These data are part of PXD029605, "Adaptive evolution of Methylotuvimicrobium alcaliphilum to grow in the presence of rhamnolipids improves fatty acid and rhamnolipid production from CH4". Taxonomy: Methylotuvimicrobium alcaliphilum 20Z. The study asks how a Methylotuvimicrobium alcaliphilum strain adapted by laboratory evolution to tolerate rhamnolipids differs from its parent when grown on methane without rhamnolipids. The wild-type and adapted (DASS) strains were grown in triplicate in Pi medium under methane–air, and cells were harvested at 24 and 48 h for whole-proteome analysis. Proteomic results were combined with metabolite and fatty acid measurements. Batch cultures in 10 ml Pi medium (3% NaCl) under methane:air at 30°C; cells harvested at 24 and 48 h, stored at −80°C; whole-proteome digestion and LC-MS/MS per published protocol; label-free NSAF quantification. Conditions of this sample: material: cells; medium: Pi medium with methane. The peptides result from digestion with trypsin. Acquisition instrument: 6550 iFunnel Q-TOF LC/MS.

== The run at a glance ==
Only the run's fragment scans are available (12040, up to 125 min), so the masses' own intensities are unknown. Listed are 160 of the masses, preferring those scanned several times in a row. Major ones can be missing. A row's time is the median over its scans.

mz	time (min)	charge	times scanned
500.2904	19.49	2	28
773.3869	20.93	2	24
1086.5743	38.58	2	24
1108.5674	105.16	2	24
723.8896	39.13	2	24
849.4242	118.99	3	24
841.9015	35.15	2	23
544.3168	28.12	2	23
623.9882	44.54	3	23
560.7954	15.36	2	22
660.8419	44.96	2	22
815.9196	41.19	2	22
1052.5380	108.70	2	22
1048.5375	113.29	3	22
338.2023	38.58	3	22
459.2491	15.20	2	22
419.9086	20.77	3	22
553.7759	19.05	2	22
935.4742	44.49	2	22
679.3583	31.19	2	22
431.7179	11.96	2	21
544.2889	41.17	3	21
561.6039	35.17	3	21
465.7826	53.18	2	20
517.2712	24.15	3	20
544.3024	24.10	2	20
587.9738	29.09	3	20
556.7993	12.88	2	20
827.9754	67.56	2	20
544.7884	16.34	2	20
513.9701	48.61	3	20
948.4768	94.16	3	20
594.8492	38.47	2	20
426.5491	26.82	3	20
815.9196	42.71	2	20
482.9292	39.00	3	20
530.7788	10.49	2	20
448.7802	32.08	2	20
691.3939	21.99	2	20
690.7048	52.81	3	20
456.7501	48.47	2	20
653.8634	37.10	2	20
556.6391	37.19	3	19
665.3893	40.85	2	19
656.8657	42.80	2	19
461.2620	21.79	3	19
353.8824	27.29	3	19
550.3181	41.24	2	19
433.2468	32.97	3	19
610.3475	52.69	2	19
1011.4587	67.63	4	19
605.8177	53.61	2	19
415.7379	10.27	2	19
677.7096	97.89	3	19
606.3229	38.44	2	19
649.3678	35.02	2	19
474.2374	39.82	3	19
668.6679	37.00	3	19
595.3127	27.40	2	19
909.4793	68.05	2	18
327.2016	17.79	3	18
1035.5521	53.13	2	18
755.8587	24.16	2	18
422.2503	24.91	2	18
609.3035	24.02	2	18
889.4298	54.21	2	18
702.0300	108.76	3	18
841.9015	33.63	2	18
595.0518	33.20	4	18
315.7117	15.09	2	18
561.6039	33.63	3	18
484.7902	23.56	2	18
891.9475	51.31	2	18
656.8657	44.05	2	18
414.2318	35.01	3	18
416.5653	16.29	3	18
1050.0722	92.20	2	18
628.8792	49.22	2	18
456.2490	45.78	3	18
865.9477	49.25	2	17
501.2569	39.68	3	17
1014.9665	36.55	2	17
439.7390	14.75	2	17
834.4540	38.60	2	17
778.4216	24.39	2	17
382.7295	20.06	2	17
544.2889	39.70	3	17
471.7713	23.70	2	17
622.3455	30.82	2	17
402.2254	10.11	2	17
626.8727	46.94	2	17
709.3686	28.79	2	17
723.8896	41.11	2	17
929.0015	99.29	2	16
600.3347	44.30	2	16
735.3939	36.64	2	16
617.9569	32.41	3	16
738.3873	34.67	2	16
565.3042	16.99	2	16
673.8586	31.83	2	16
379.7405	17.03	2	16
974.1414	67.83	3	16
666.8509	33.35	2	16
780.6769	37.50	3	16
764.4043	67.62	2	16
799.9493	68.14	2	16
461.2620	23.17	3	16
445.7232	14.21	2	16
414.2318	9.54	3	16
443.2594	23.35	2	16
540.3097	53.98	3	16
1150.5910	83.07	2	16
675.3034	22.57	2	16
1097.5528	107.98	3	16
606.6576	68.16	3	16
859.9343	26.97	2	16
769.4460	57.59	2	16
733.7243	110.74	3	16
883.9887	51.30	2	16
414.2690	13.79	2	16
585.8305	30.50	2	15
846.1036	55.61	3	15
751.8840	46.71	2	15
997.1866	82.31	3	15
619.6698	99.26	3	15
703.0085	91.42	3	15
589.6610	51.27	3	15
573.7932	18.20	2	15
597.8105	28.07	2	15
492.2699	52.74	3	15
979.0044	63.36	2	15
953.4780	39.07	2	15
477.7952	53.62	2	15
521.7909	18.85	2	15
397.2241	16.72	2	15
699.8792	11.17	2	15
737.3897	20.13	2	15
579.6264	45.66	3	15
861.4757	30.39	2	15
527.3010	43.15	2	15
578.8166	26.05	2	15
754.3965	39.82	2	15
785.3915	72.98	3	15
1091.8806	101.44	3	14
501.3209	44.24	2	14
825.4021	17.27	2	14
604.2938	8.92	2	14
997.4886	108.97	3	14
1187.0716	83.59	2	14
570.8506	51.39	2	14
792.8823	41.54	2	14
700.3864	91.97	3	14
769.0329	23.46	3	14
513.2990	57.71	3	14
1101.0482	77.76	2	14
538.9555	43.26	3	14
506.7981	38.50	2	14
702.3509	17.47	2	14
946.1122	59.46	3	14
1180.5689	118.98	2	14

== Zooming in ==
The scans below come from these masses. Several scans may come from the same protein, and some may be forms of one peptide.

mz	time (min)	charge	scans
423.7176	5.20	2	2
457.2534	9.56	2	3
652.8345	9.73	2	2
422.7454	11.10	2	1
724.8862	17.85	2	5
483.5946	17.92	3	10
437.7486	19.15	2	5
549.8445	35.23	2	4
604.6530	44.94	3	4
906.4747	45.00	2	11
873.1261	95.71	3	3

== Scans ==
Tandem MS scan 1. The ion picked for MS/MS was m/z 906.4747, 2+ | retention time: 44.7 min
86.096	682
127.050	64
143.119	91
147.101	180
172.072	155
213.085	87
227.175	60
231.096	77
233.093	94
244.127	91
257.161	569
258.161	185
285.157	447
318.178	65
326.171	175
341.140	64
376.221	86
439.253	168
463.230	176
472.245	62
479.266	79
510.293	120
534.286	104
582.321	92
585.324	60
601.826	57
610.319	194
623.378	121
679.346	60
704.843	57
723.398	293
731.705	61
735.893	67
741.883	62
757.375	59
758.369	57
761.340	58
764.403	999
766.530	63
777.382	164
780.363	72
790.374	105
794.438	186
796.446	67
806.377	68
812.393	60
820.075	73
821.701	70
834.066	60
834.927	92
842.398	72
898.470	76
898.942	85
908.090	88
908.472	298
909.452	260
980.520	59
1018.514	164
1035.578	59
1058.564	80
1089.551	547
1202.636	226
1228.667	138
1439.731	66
Ranking:
* GGGIPDLIAIQQDASGTAK, probability 90%
Ions assigned:
- 86.10: imm L/I
- 172.07: b3+
- 213.09: internal PD
- 227.18: internal LI
- 257.16: a4+
- 285.16: b4+
- 326.17: internal IPD
- 376.22: y4+
- 439.25: internal IPDL
- 510.29: internal PDLIA
- 534.29: y6+
- 582.32: a7+
- 601.83: y12++
- 610.32: b7+
- 623.38: internal PDLIAI
- 723.40: b8+
- 764.40: y15++
- 777.38: y8+
- 794.44: b9+
- 1018.51: y10+
- 1035.58: b11+
- 1089.55: y11+
- 1202.64: y12+

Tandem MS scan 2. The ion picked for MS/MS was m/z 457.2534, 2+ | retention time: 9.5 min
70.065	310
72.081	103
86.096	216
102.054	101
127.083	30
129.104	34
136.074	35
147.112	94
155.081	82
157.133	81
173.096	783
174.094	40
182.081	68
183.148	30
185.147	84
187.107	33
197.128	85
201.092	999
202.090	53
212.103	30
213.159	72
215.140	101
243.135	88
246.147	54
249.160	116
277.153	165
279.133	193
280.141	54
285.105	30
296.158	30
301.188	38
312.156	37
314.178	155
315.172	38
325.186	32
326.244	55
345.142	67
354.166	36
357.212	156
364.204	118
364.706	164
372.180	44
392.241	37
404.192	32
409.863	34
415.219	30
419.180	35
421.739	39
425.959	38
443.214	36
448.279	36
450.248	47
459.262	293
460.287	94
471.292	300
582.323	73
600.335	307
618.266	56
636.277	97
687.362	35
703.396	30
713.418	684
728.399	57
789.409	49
Ranking:
* AEIEPNLK, probability 99%
Ions assigned:
- 70.07: imm P
- 86.10: imm L/I
- 102.05: imm E
- 129.10: y1-H2O+
- 147.11: y1+
- 296.16: b3-H2O+
- 325.19: internal PNL
- 357.21: y6++
- 415.22: a4+
- 421.74: y7++
- 443.21: b4+
- 471.29: y4+
- 582.32: y5-H2O+
- 600.34: y5+
- 713.42: y6+

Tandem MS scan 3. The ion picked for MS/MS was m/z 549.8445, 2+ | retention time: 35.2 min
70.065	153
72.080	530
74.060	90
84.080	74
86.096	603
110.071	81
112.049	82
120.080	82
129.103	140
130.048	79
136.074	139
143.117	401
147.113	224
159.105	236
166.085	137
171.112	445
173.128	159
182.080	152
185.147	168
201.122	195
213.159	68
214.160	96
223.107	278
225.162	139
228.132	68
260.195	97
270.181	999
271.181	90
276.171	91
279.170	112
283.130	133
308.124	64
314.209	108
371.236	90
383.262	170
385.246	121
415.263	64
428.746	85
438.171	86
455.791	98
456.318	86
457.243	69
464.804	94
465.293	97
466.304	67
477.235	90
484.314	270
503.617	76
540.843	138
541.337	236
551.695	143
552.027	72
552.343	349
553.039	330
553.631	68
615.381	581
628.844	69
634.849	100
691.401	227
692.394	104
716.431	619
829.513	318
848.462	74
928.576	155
Ranking:
* GIVLTGGGALLK, probability 99%
Ions assigned:
- 72.08: imm V
- 74.06: imm T
- 84.08: imm K-NH3
- 86.10: imm L/I
- 129.10: y1-H2O+
- 143.12: a2+
- 147.11: y1+
- 171.11: b2+
- 213.16: internal IV
- 260.20: y2+
- 270.18: b3+
- 314.21: internal VLT
- 383.26: b4+
- 415.26: y9++
- 455.79: y10-H2O++
- 456.32: a5+
- 464.80: y10++
- 466.30: b5-H2O+
- 484.31: b5+
- 540.84: p-H2O++
- 541.34: b6+
- 615.38: y7+
- 716.43: y8+
- 829.51: y9+
- 928.58: y10+

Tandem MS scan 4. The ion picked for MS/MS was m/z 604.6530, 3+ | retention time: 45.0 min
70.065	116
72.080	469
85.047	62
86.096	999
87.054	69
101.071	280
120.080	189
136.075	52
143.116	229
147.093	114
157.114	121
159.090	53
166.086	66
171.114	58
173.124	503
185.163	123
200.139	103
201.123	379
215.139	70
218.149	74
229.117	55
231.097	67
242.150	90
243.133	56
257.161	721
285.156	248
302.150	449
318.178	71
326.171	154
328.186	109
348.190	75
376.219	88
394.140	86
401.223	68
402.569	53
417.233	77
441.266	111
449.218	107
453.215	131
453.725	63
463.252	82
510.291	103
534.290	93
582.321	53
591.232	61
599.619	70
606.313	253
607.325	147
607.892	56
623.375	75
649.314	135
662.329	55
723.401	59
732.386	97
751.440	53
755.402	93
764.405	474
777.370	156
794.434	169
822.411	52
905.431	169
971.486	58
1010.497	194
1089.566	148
Same neutral mass as scan 1, in a different charge state and at about the same time. The peaks in common include scan 1's b4+, b8+, b9+, y4+, y6+, y8+, y11+ and y15++.
Ranking:
* GGGIPDLIAIQQDASGTAK, probability 99%
Ions assigned:
- 70.07: imm P
- 86.10: imm L/I
- 87.05: a2+
- 101.07: imm Q
- 200.14: y2-H2O+
- 201.12: y2-NH3+
- 218.15: y2+
- 257.16: a4+
- 285.16: b4+
- 326.17: internal IPD
- 376.22: y4+
- 453.22: y9++
- 463.25: y5+
- 510.29: internal PDLIA
- 534.29: y6+
- 623.38: internal PDLIAI
- 649.31: y7+
- 723.40: b8+
- 755.40: y15-H2O++
- 764.41: y15++
- 777.37: y8+
- 794.43: b9+
- 905.43: y9+
- 1089.57: y11+

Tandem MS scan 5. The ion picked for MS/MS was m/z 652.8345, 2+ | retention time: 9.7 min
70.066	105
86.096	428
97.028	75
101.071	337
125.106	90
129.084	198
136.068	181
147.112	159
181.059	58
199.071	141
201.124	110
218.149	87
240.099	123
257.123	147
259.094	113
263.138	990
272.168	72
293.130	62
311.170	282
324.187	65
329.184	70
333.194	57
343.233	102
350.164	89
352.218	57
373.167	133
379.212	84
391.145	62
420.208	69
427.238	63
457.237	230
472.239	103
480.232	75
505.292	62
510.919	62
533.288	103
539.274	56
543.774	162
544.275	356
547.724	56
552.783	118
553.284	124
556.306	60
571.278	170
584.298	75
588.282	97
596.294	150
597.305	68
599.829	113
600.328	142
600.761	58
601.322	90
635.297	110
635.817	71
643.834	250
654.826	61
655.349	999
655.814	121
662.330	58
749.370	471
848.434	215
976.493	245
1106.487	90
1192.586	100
Ranking:
* LSQQVSELSDAK, probability 99%
Ions assigned:
- 86.10: imm L/I
- 101.07: imm Q
- 147.11: y1+
- 201.12: b2+
- 218.15: y2+
- 311.17: b3-H2O+
- 329.18: b3+
- 420.21: y4+
- 457.24: b4+
- 480.23: y9-NH3++
- 533.29: y5+
- 539.27: b5-NH3+
- 543.77: y10-H2O++
- 544.28: y10-NH3++
- 552.78: y10++
- 553.28: y10++ isotope
- 556.31: b5+
- 596.29: y11++
- 643.83: p-H2O++
- 662.33: y6+
- 749.37: y7+
- 848.43: y8+
- 976.49: y9+

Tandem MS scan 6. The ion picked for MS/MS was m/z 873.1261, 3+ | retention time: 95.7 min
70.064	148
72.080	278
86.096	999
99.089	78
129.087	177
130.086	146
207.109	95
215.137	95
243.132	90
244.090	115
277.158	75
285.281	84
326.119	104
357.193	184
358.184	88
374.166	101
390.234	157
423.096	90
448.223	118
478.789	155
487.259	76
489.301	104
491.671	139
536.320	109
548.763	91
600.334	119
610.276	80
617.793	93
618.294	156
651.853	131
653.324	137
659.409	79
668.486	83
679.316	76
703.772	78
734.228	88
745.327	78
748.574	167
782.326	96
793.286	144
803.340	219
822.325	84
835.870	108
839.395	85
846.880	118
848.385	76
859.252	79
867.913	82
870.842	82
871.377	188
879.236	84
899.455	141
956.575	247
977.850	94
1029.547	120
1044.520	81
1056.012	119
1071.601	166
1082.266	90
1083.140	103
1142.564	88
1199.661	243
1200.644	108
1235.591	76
Ranking:
* SFSLNSNEILEALQDPLSGIVGSVK, probability 90%
Ions assigned:
- 70.06: imm P
- 72.08: imm V
- 86.10: imm L/I
- 130.09: y1-NH3+
- 207.11: a2+
- 390.23: y4+
- 478.79: y10++
- 489.30: y5+
- 600.33: y12++
- 659.41: y7+
- 956.58: y10+
- 1071.60: y11+
- 1199.66: y12+

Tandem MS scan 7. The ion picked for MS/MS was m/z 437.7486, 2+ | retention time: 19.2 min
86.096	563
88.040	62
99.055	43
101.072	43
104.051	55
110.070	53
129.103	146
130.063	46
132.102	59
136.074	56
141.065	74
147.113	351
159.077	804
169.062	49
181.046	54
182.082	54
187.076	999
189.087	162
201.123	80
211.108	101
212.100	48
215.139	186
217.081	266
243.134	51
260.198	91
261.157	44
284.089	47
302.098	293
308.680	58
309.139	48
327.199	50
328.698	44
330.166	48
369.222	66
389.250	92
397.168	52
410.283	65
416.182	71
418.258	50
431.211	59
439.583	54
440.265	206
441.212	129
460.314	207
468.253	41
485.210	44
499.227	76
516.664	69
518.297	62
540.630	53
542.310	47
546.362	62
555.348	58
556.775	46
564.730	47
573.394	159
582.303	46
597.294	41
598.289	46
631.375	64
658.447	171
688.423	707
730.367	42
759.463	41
Ranking:
* DADLSIIK, probability 90%
Ions assigned:
- 86.10: imm L/I
- 88.04: a1+
- 129.10: y1-H2O+
- 147.11: y1+
- 159.08: a2+
- 169.06: b2-H2O+
- 201.12: internal LS
- 260.20: y2+
- 284.09: b3-H2O+
- 302.10: b3+
- 397.17: b4-H2O+
- 460.31: y4+
- 573.39: y5+
- 597.29: b6-H2O+
- 688.42: y6+
- 759.46: y7+

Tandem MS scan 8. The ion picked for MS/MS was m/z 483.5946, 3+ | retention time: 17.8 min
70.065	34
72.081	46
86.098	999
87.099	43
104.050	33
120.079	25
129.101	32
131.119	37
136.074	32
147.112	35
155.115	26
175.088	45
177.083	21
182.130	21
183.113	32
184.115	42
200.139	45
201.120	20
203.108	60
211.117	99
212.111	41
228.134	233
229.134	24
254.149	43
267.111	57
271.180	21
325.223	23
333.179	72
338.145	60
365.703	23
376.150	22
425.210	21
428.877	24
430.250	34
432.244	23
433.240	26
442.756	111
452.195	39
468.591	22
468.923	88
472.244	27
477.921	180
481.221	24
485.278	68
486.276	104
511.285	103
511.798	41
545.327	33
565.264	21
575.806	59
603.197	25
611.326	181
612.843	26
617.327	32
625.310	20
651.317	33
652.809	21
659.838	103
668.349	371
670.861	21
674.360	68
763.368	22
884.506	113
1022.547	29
Ranking:
* LNAEHPIEIVGEK, probability 99%
Ions assigned:
- 70.07: imm P
- 72.08: imm V
- 86.10: imm L/I
- 129.10: y1-H2O+
- 147.11: y1+
- 200.14: a2+
- 228.13: b2+
- 271.18: a3+
- 333.18: y3+
- 338.15: internal AEH
- 432.24: y4+
- 442.76: y8++
- 477.92: p-NH3+++
- 511.29: y9++
- 545.33: y5+
- 565.26: b5+
- 575.81: y10++
- 611.33: y11++
- 659.84: y12-NH3++
- 668.35: y12++
- 674.36: y6+
- 884.51: y8+

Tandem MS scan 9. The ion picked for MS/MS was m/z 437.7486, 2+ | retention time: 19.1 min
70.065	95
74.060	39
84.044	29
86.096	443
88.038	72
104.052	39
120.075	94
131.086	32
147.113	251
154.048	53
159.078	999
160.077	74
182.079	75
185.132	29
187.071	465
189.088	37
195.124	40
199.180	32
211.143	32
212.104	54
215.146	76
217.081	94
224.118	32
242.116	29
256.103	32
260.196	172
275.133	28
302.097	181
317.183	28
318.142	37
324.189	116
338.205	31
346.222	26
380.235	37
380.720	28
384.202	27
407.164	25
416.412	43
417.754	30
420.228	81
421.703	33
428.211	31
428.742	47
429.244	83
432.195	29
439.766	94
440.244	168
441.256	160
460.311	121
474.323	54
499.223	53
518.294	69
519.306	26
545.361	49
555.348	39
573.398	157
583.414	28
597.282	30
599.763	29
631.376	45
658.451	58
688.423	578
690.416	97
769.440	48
The same precursor as scan 7 and at about the same time. The peaks in common include scan 7's b3+, y1+, y2+, y4+, y5+ and y6+.
Ranking:
* DADLSIIK, probability 90%
Ions assigned:
- 86.10: imm L/I
- 88.04: a1+
- 147.11: y1+
- 159.08: a2+
- 187.07: b2+
- 260.20: y2+
- 302.10: b3+
- 380.24: y7++
- 428.74: p-H2O++
- 460.31: y4+
- 573.40: y5+
- 597.28: b6-H2O+
- 688.42: y6+

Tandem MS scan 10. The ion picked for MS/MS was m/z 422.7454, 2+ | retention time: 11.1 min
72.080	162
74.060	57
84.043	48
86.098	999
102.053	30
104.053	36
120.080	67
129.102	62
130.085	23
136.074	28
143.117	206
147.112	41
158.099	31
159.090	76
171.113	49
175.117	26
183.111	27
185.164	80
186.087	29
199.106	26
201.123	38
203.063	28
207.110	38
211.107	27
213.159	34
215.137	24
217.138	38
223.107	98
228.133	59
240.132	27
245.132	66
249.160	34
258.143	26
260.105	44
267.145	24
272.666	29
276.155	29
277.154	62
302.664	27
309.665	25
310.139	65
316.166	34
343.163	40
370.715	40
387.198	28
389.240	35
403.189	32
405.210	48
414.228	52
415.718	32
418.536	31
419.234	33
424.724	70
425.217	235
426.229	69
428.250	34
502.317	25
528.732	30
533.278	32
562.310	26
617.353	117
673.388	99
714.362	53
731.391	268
Ranking:
* INDLLEK, probability 90%
Ions assigned:
- 84.04: imm E-H2O
- 86.10: imm L/I
- 129.10: y1-H2O+
- 130.09: y1-NH3+
- 147.11: y1+
- 211.11: b2-NH3+
- 228.13: b2+
- 258.14: y2-H2O+
- 276.16: y2+
- 343.16: b3+
- 389.24: y3+
- 414.23: p-NH3++
- 502.32: y4+
- 617.35: y5+
- 714.36: y6-NH3+
- 731.39: y6+

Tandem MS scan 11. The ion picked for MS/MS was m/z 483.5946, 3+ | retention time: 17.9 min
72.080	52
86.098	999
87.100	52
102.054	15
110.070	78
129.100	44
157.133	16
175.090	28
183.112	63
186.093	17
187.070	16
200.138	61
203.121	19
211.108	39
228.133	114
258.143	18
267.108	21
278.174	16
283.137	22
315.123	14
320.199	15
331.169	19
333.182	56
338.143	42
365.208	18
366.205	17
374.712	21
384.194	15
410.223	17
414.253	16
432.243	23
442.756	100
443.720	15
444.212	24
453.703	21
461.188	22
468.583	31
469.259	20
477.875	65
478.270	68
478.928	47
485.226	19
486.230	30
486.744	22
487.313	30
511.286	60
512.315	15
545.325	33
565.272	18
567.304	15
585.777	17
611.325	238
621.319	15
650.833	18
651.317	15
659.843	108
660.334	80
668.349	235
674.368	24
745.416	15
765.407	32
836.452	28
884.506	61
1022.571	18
The same precursor as scan 8 and at about the same time. Shared peaks include scan 8's y4+, y5+, y6+, y8+, y8++, y9++, y11++ and y12++.
Ranking:
* LNAEHPIEIVGEK, probability 99%
Ions assigned:
- 72.08: imm V
- 86.10: imm L/I
- 87.10: imm L/I isotope
- 102.05: imm E
- 110.07: imm H
- 129.10: y1-H2O+
- 187.07: internal GE
- 200.14: a2+
- 211.11: b2-NH3+
- 228.13: b2+
- 258.14: y2-H2O+
- 267.11: internal EH
- 283.14: b5++
- 338.14: internal AEH
- 432.24: y4+
- 442.76: y8++
- 443.72: b8-H2O++
- 444.21: b8-NH3++
- 511.29: y9++
- 545.33: y5+
- 565.27: b5+
- 611.33: y11++
- 668.35: y12++
- 674.37: y6+
- 884.51: y8+

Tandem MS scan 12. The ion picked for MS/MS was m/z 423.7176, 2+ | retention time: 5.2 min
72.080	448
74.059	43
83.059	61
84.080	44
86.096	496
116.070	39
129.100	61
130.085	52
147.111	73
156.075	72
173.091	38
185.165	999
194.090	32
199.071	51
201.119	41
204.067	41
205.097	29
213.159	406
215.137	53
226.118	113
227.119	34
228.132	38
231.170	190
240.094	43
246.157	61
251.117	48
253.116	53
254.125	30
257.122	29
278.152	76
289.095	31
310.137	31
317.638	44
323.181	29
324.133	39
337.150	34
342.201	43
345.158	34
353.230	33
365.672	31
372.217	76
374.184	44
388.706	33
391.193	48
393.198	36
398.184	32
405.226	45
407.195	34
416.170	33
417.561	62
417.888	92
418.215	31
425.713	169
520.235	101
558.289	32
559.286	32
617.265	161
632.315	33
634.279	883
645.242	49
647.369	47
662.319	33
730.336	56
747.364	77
Ranking:
* VINEESR, probability 90%
Ions assigned:
- 72.08: imm V
- 86.10: imm L/I
- 185.17: a2+
- 213.16: b2+
- 228.13: internal IN
- 317.64: y5++
- 365.67: y6-NH3++
- 374.18: y6++
- 391.19: y3+
- 520.24: y4+
- 634.28: y5+
- 730.34: y6-NH3+
- 747.36: y6+

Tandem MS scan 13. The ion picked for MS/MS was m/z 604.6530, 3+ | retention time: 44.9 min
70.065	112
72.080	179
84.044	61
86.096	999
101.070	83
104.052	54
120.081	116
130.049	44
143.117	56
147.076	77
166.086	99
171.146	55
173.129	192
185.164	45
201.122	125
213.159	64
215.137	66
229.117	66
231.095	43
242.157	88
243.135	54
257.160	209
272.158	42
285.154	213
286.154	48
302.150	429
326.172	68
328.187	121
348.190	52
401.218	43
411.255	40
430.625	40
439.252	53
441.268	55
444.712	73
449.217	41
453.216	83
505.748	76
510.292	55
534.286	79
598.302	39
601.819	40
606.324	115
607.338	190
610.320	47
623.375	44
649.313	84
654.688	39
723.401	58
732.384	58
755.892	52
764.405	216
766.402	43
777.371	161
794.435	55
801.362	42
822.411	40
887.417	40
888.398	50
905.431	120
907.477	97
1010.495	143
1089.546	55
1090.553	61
Same precursor as scan 4 and at about the same time. Recurring here: scan 4's b9+, y6+, y7+, y8+, y9+, y9++, y11+ and y15++.
Ranking:
* GGGIPDLIAIQQDASGTAK, probability 90%
Ions assigned:
- 70.07: imm P
- 84.04: imm Q-NH3
- 86.10: imm L/I
- 101.07: imm Q
- 201.12: y2-NH3+
- 229.12: internal DL
- 257.16: a4+
- 285.15: b4+
- 326.17: internal IPD
- 439.25: internal IPDL
- 453.22: y9++
- 510.29: internal PDLIA
- 534.29: y6+
- 601.82: y12++
- 610.32: b7+
- 623.38: internal PDLIAI
- 649.31: y7+
- 723.40: b8+
- 755.89: y15-NH3++
- 764.41: y15++
- 777.37: y8+
- 794.44: b9+
- 887.42: y9-H2O+
- 888.40: y9-NH3+
- 905.43: y9+
- 1089.55: y11+
- 1090.55: y11+ isotope

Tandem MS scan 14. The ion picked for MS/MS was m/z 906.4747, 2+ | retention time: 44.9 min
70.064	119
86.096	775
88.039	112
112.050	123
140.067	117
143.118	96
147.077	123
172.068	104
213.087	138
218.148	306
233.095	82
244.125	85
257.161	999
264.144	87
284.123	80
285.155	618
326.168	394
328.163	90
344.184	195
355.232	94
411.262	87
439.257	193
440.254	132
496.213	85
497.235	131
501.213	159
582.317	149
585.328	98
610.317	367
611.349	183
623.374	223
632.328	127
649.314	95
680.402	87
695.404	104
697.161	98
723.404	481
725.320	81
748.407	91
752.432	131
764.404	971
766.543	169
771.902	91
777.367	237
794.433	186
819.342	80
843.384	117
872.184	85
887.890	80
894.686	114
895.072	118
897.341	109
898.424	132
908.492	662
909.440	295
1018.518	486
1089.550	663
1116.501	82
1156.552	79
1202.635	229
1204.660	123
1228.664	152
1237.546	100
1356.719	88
The same precursor as scan 1 and at about the same time. Shared peaks include scan 1's b7+, b8+, b9+, y8+, y10+, y11+, y12+ and y15++.
Ranking:
* GGGIPDLIAIQQDASGTAK, probability 90%
Ions assigned:
- 70.06: imm P
- 86.10: imm L/I
- 88.04: imm D
- 213.09: internal PD
- 218.15: y2+
- 257.16: a4+
- 285.16: b4+
- 326.17: internal IPD
- 439.26: internal IPDL
- 497.24: b6+
- 610.32: b7+
- 623.37: internal PDLIAI
- 649.31: y7+
- 695.40: a8+
- 723.40: b8+
- 764.40: y15++
- 777.37: y8+
- 794.43: b9+
- 1018.52: y10+
- 1089.55: y11+
- 1202.64: y12+

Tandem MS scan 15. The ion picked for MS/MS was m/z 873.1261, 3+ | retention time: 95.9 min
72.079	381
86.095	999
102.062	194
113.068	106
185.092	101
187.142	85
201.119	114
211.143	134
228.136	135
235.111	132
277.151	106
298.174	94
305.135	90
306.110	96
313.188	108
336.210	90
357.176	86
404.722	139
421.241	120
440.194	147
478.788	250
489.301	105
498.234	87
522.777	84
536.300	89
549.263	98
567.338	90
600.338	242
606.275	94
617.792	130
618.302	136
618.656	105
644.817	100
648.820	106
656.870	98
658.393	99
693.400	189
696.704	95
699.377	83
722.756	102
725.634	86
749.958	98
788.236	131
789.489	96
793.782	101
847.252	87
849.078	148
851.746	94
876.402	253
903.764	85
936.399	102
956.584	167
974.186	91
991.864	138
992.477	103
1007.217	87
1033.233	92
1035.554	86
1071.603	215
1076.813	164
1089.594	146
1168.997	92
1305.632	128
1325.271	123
The same precursor as scan 6 and at about the same time. Shared peaks include that scan's y5+, y10+, y10++, y11+ and y12++.
Ranking:
* SFSLNSNEILEALQDPLSGIVGSVK, probability 90%
Ions assigned:
- 72.08: imm V
- 86.10: imm L/I
- 235.11: b2+
- 298.17: internal PLS
- 313.19: internal ALQ
- 357.18: internal NEI
- 478.79: y10++
- 489.30: y5+
- 536.30: y11++
- 549.26: b5+
- 600.34: y12++
- 656.87: y13++
- 956.58: y10+
- 992.48: b9+
- 1071.60: y11+
- 1305.63: b12+

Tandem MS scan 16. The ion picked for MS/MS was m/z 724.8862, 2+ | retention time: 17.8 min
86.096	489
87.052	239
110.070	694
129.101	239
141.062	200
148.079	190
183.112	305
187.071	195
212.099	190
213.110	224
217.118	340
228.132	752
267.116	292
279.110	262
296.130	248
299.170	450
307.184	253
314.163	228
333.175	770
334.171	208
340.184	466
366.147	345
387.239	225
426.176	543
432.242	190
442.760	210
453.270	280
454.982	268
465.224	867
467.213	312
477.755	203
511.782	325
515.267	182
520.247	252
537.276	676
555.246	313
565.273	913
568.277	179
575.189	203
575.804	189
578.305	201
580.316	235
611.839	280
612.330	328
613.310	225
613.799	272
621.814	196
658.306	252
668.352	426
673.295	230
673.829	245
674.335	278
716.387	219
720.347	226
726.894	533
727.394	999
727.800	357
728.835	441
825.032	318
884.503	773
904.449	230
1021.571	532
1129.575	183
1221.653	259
Same neutral mass as scan 8, at another charge and at about the same time. The peaks in common include scan 8's b2+, b5+, y3+, y4+, y8+, y8++, y10++ and y12++.
Ranking:
* LNAEHPIEIVGEK, probability 99%
Ions assigned:
- 86.10: imm L/I
- 110.07: imm H
- 129.10: y1-H2O+
- 228.13: b2+
- 299.17: b3+
- 333.18: y3+
- 340.18: internal PIE
- 432.24: y4+
- 442.76: y8++
- 453.27: internal PIEI
- 537.28: a5+
- 565.27: b5+
- 575.80: y10++
- 578.31: b11-H2O++
- 668.35: y12++
- 716.39: p-NH3++
- 884.50: y8+
- 904.45: b8+
- 1021.57: y9+
- 1221.65: y11+

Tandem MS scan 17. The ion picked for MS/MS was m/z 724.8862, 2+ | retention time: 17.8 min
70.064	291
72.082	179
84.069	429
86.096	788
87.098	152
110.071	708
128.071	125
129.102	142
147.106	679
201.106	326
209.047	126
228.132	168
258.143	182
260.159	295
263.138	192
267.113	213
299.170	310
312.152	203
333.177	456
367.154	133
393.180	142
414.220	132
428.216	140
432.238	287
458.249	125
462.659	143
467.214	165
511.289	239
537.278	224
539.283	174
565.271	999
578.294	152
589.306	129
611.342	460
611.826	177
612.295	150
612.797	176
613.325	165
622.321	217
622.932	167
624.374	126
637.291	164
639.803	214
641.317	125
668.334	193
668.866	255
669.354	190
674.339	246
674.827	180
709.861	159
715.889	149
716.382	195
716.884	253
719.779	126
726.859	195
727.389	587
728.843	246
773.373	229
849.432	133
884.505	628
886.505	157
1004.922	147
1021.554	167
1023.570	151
The same precursor as scan 16 and at about the same time. Recurring here: that scan's b2+, b3+, b5+, y3+, y4+, y8+ and y9+.
Ranking:
* LNAEHPIEIVGEK, probability 99%
Ions assigned:
- 70.06: imm P
- 72.08: imm V
- 86.10: imm L/I
- 87.10: imm L/I isotope
- 110.07: imm H
- 129.10: y1-H2O+
- 228.13: b2+
- 258.14: y2-H2O+
- 299.17: b3+
- 333.18: y3+
- 428.22: b4+
- 432.24: y4+
- 511.29: y9++
- 537.28: a5+
- 565.27: b5+
- 715.89: p-H2O++
- 716.38: p-NH3++
- 716.88: p-NH3++ isotope
- 884.51: y8+
- 1021.55: y9+

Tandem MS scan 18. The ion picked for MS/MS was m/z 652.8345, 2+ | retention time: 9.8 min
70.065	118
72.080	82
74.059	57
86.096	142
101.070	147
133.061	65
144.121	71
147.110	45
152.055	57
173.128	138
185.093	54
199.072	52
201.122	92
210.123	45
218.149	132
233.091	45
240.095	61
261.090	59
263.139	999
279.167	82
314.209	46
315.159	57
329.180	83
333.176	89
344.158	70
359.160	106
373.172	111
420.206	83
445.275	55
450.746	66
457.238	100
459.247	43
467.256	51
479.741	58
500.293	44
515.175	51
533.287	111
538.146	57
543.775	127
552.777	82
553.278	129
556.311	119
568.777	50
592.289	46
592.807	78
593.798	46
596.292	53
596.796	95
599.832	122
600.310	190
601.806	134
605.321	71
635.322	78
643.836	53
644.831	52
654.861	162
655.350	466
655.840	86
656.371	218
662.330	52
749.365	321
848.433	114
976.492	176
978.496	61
The same precursor as scan 5 and at about the same time. Recurring here: scan 5's y4+, y5+, y6+, y7+, y8+, y9+, y10++ and y11++.
Ranking:
* LSQQVSELSDAK, probability 99%
Ions assigned:
- 72.08: imm V
- 86.10: imm L/I
- 101.07: imm Q
- 147.11: y1+
- 173.13: a2+
- 201.12: b2+
- 218.15: y2+
- 329.18: b3+
- 333.18: y3+
- 344.16: internal SQQ
- 420.21: y4+
- 457.24: b4+
- 479.74: y9-H2O++
- 533.29: y5+
- 543.78: y10-H2O++
- 552.78: y10++
- 556.31: b5+
- 596.29: y11++
- 643.84: p-H2O++
- 662.33: y6+
- 749.37: y7+
- 848.43: y8+
- 976.49: y9+

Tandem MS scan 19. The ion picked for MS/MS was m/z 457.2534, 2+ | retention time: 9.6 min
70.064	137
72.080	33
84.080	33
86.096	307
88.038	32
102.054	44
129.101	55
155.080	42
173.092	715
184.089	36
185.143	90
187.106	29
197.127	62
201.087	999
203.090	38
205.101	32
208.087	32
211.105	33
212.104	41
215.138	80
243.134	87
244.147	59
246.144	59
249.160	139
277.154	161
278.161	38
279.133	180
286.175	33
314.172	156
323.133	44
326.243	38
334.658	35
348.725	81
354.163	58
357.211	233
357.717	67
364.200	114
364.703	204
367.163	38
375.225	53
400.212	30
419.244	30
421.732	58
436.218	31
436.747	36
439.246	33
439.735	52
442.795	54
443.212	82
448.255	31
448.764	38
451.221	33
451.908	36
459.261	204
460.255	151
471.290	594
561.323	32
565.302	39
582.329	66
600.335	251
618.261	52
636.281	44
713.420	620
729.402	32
Same precursor as scan 2 and at about the same time. Shared peaks include that scan's b4+, y4+, y5+, y6+, y6++ and y7++.
Ranking:
* AEIEPNLK, probability 95%
Ions assigned:
- 70.06: imm P
- 84.08: imm K-NH3
- 86.10: imm L/I
- 102.05: imm E
- 129.10: y1-H2O+
- 173.09: a2+
- 201.09: b2+
- 212.10: internal PN
- 215.14: internal EI-CO
- 243.13: internal EI
- 286.18: a3+
- 314.17: b3+
- 357.21: y6++
- 421.73: y7++
- 443.21: b4+
- 448.26: p-H2O++
- 471.29: y4+
- 582.33: y5-H2O+
- 600.34: y5+
- 713.42: y6+

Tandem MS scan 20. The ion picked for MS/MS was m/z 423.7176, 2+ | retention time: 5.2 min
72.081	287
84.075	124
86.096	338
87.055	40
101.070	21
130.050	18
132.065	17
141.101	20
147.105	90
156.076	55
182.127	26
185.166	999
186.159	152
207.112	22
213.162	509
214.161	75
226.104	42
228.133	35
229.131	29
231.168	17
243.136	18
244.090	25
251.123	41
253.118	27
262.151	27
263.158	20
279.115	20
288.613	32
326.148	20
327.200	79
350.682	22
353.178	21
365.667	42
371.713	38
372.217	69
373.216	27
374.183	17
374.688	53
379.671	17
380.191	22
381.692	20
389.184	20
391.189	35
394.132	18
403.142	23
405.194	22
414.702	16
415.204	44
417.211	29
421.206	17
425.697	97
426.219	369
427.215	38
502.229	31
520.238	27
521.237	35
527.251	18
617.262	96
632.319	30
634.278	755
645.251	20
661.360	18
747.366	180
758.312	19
Same precursor as scan 12 and at about the same time. Shared peaks include scan 12's b2+, y3+, y4+, y5+, y6+ and y6++.
Ranking:
* VINEESR, probability 98%
Ions assigned:
- 72.08: imm V
- 86.10: imm L/I
- 87.06: imm N
- 185.17: a2+
- 213.16: b2+
- 228.13: internal IN
- 244.09: internal NE
- 262.15: y2+
- 327.20: b3+
- 365.67: y6-NH3++
- 374.18: y6++
- 391.19: y3+
- 415.20: p-NH3++
- 502.23: y4-H2O+
- 520.24: y4+
- 617.26: y5-NH3+
- 634.28: y5+
- 747.37: y6+

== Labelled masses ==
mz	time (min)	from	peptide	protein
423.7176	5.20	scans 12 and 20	VINEESR	ilvC
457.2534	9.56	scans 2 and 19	AEIEPNLK	ilvC
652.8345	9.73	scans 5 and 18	LSQQVSELSDAK	SPOR domain-containing protein (G4SWQ3)
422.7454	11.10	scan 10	INDLLEK	SPOR domain-containing protein (G4SWQ3)
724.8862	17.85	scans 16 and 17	LNAEHPIEIVGEK	ilvC
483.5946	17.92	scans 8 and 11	LNAEHPIEIVGEK	ilvC
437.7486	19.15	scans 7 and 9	DADLSIIK	ilvC
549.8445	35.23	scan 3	GIVLTGGGALLK	mreB
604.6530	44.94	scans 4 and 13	GGGIPDLIAIQQDASGTAK	ilvC
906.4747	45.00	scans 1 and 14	GGGIPDLIAIQQDASGTAK	ilvC
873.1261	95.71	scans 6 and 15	SFSLNSNEILEALQDPLSGIVGSVK	mreB

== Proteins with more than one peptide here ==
- Scans 1, 2, 4, 7, 8, 9, 11, 12, 13, 14, 16, 17, 19 and 20: 5 peptides of Ketol-acid reductoisomerase (NADP(+)) (ilvC, G4STI0). These scans cover residues 8-15, 91-98, 143-161, 265-271 and 307-319 of its 338 residues.
- Scans 3, 6 and 15: 2 peptides of Cell shape-determining protein MreB (mreB, G4SU97). These scans cover residues 248-272 and 290-301 of its 347 residues.
- Scans 5, 10 and 18: 2 peptides of SPOR domain-containing protein (MEALZ_3621, G4SWQ3). These scans cover residues 84-95 and 112-118 of its 240 residues.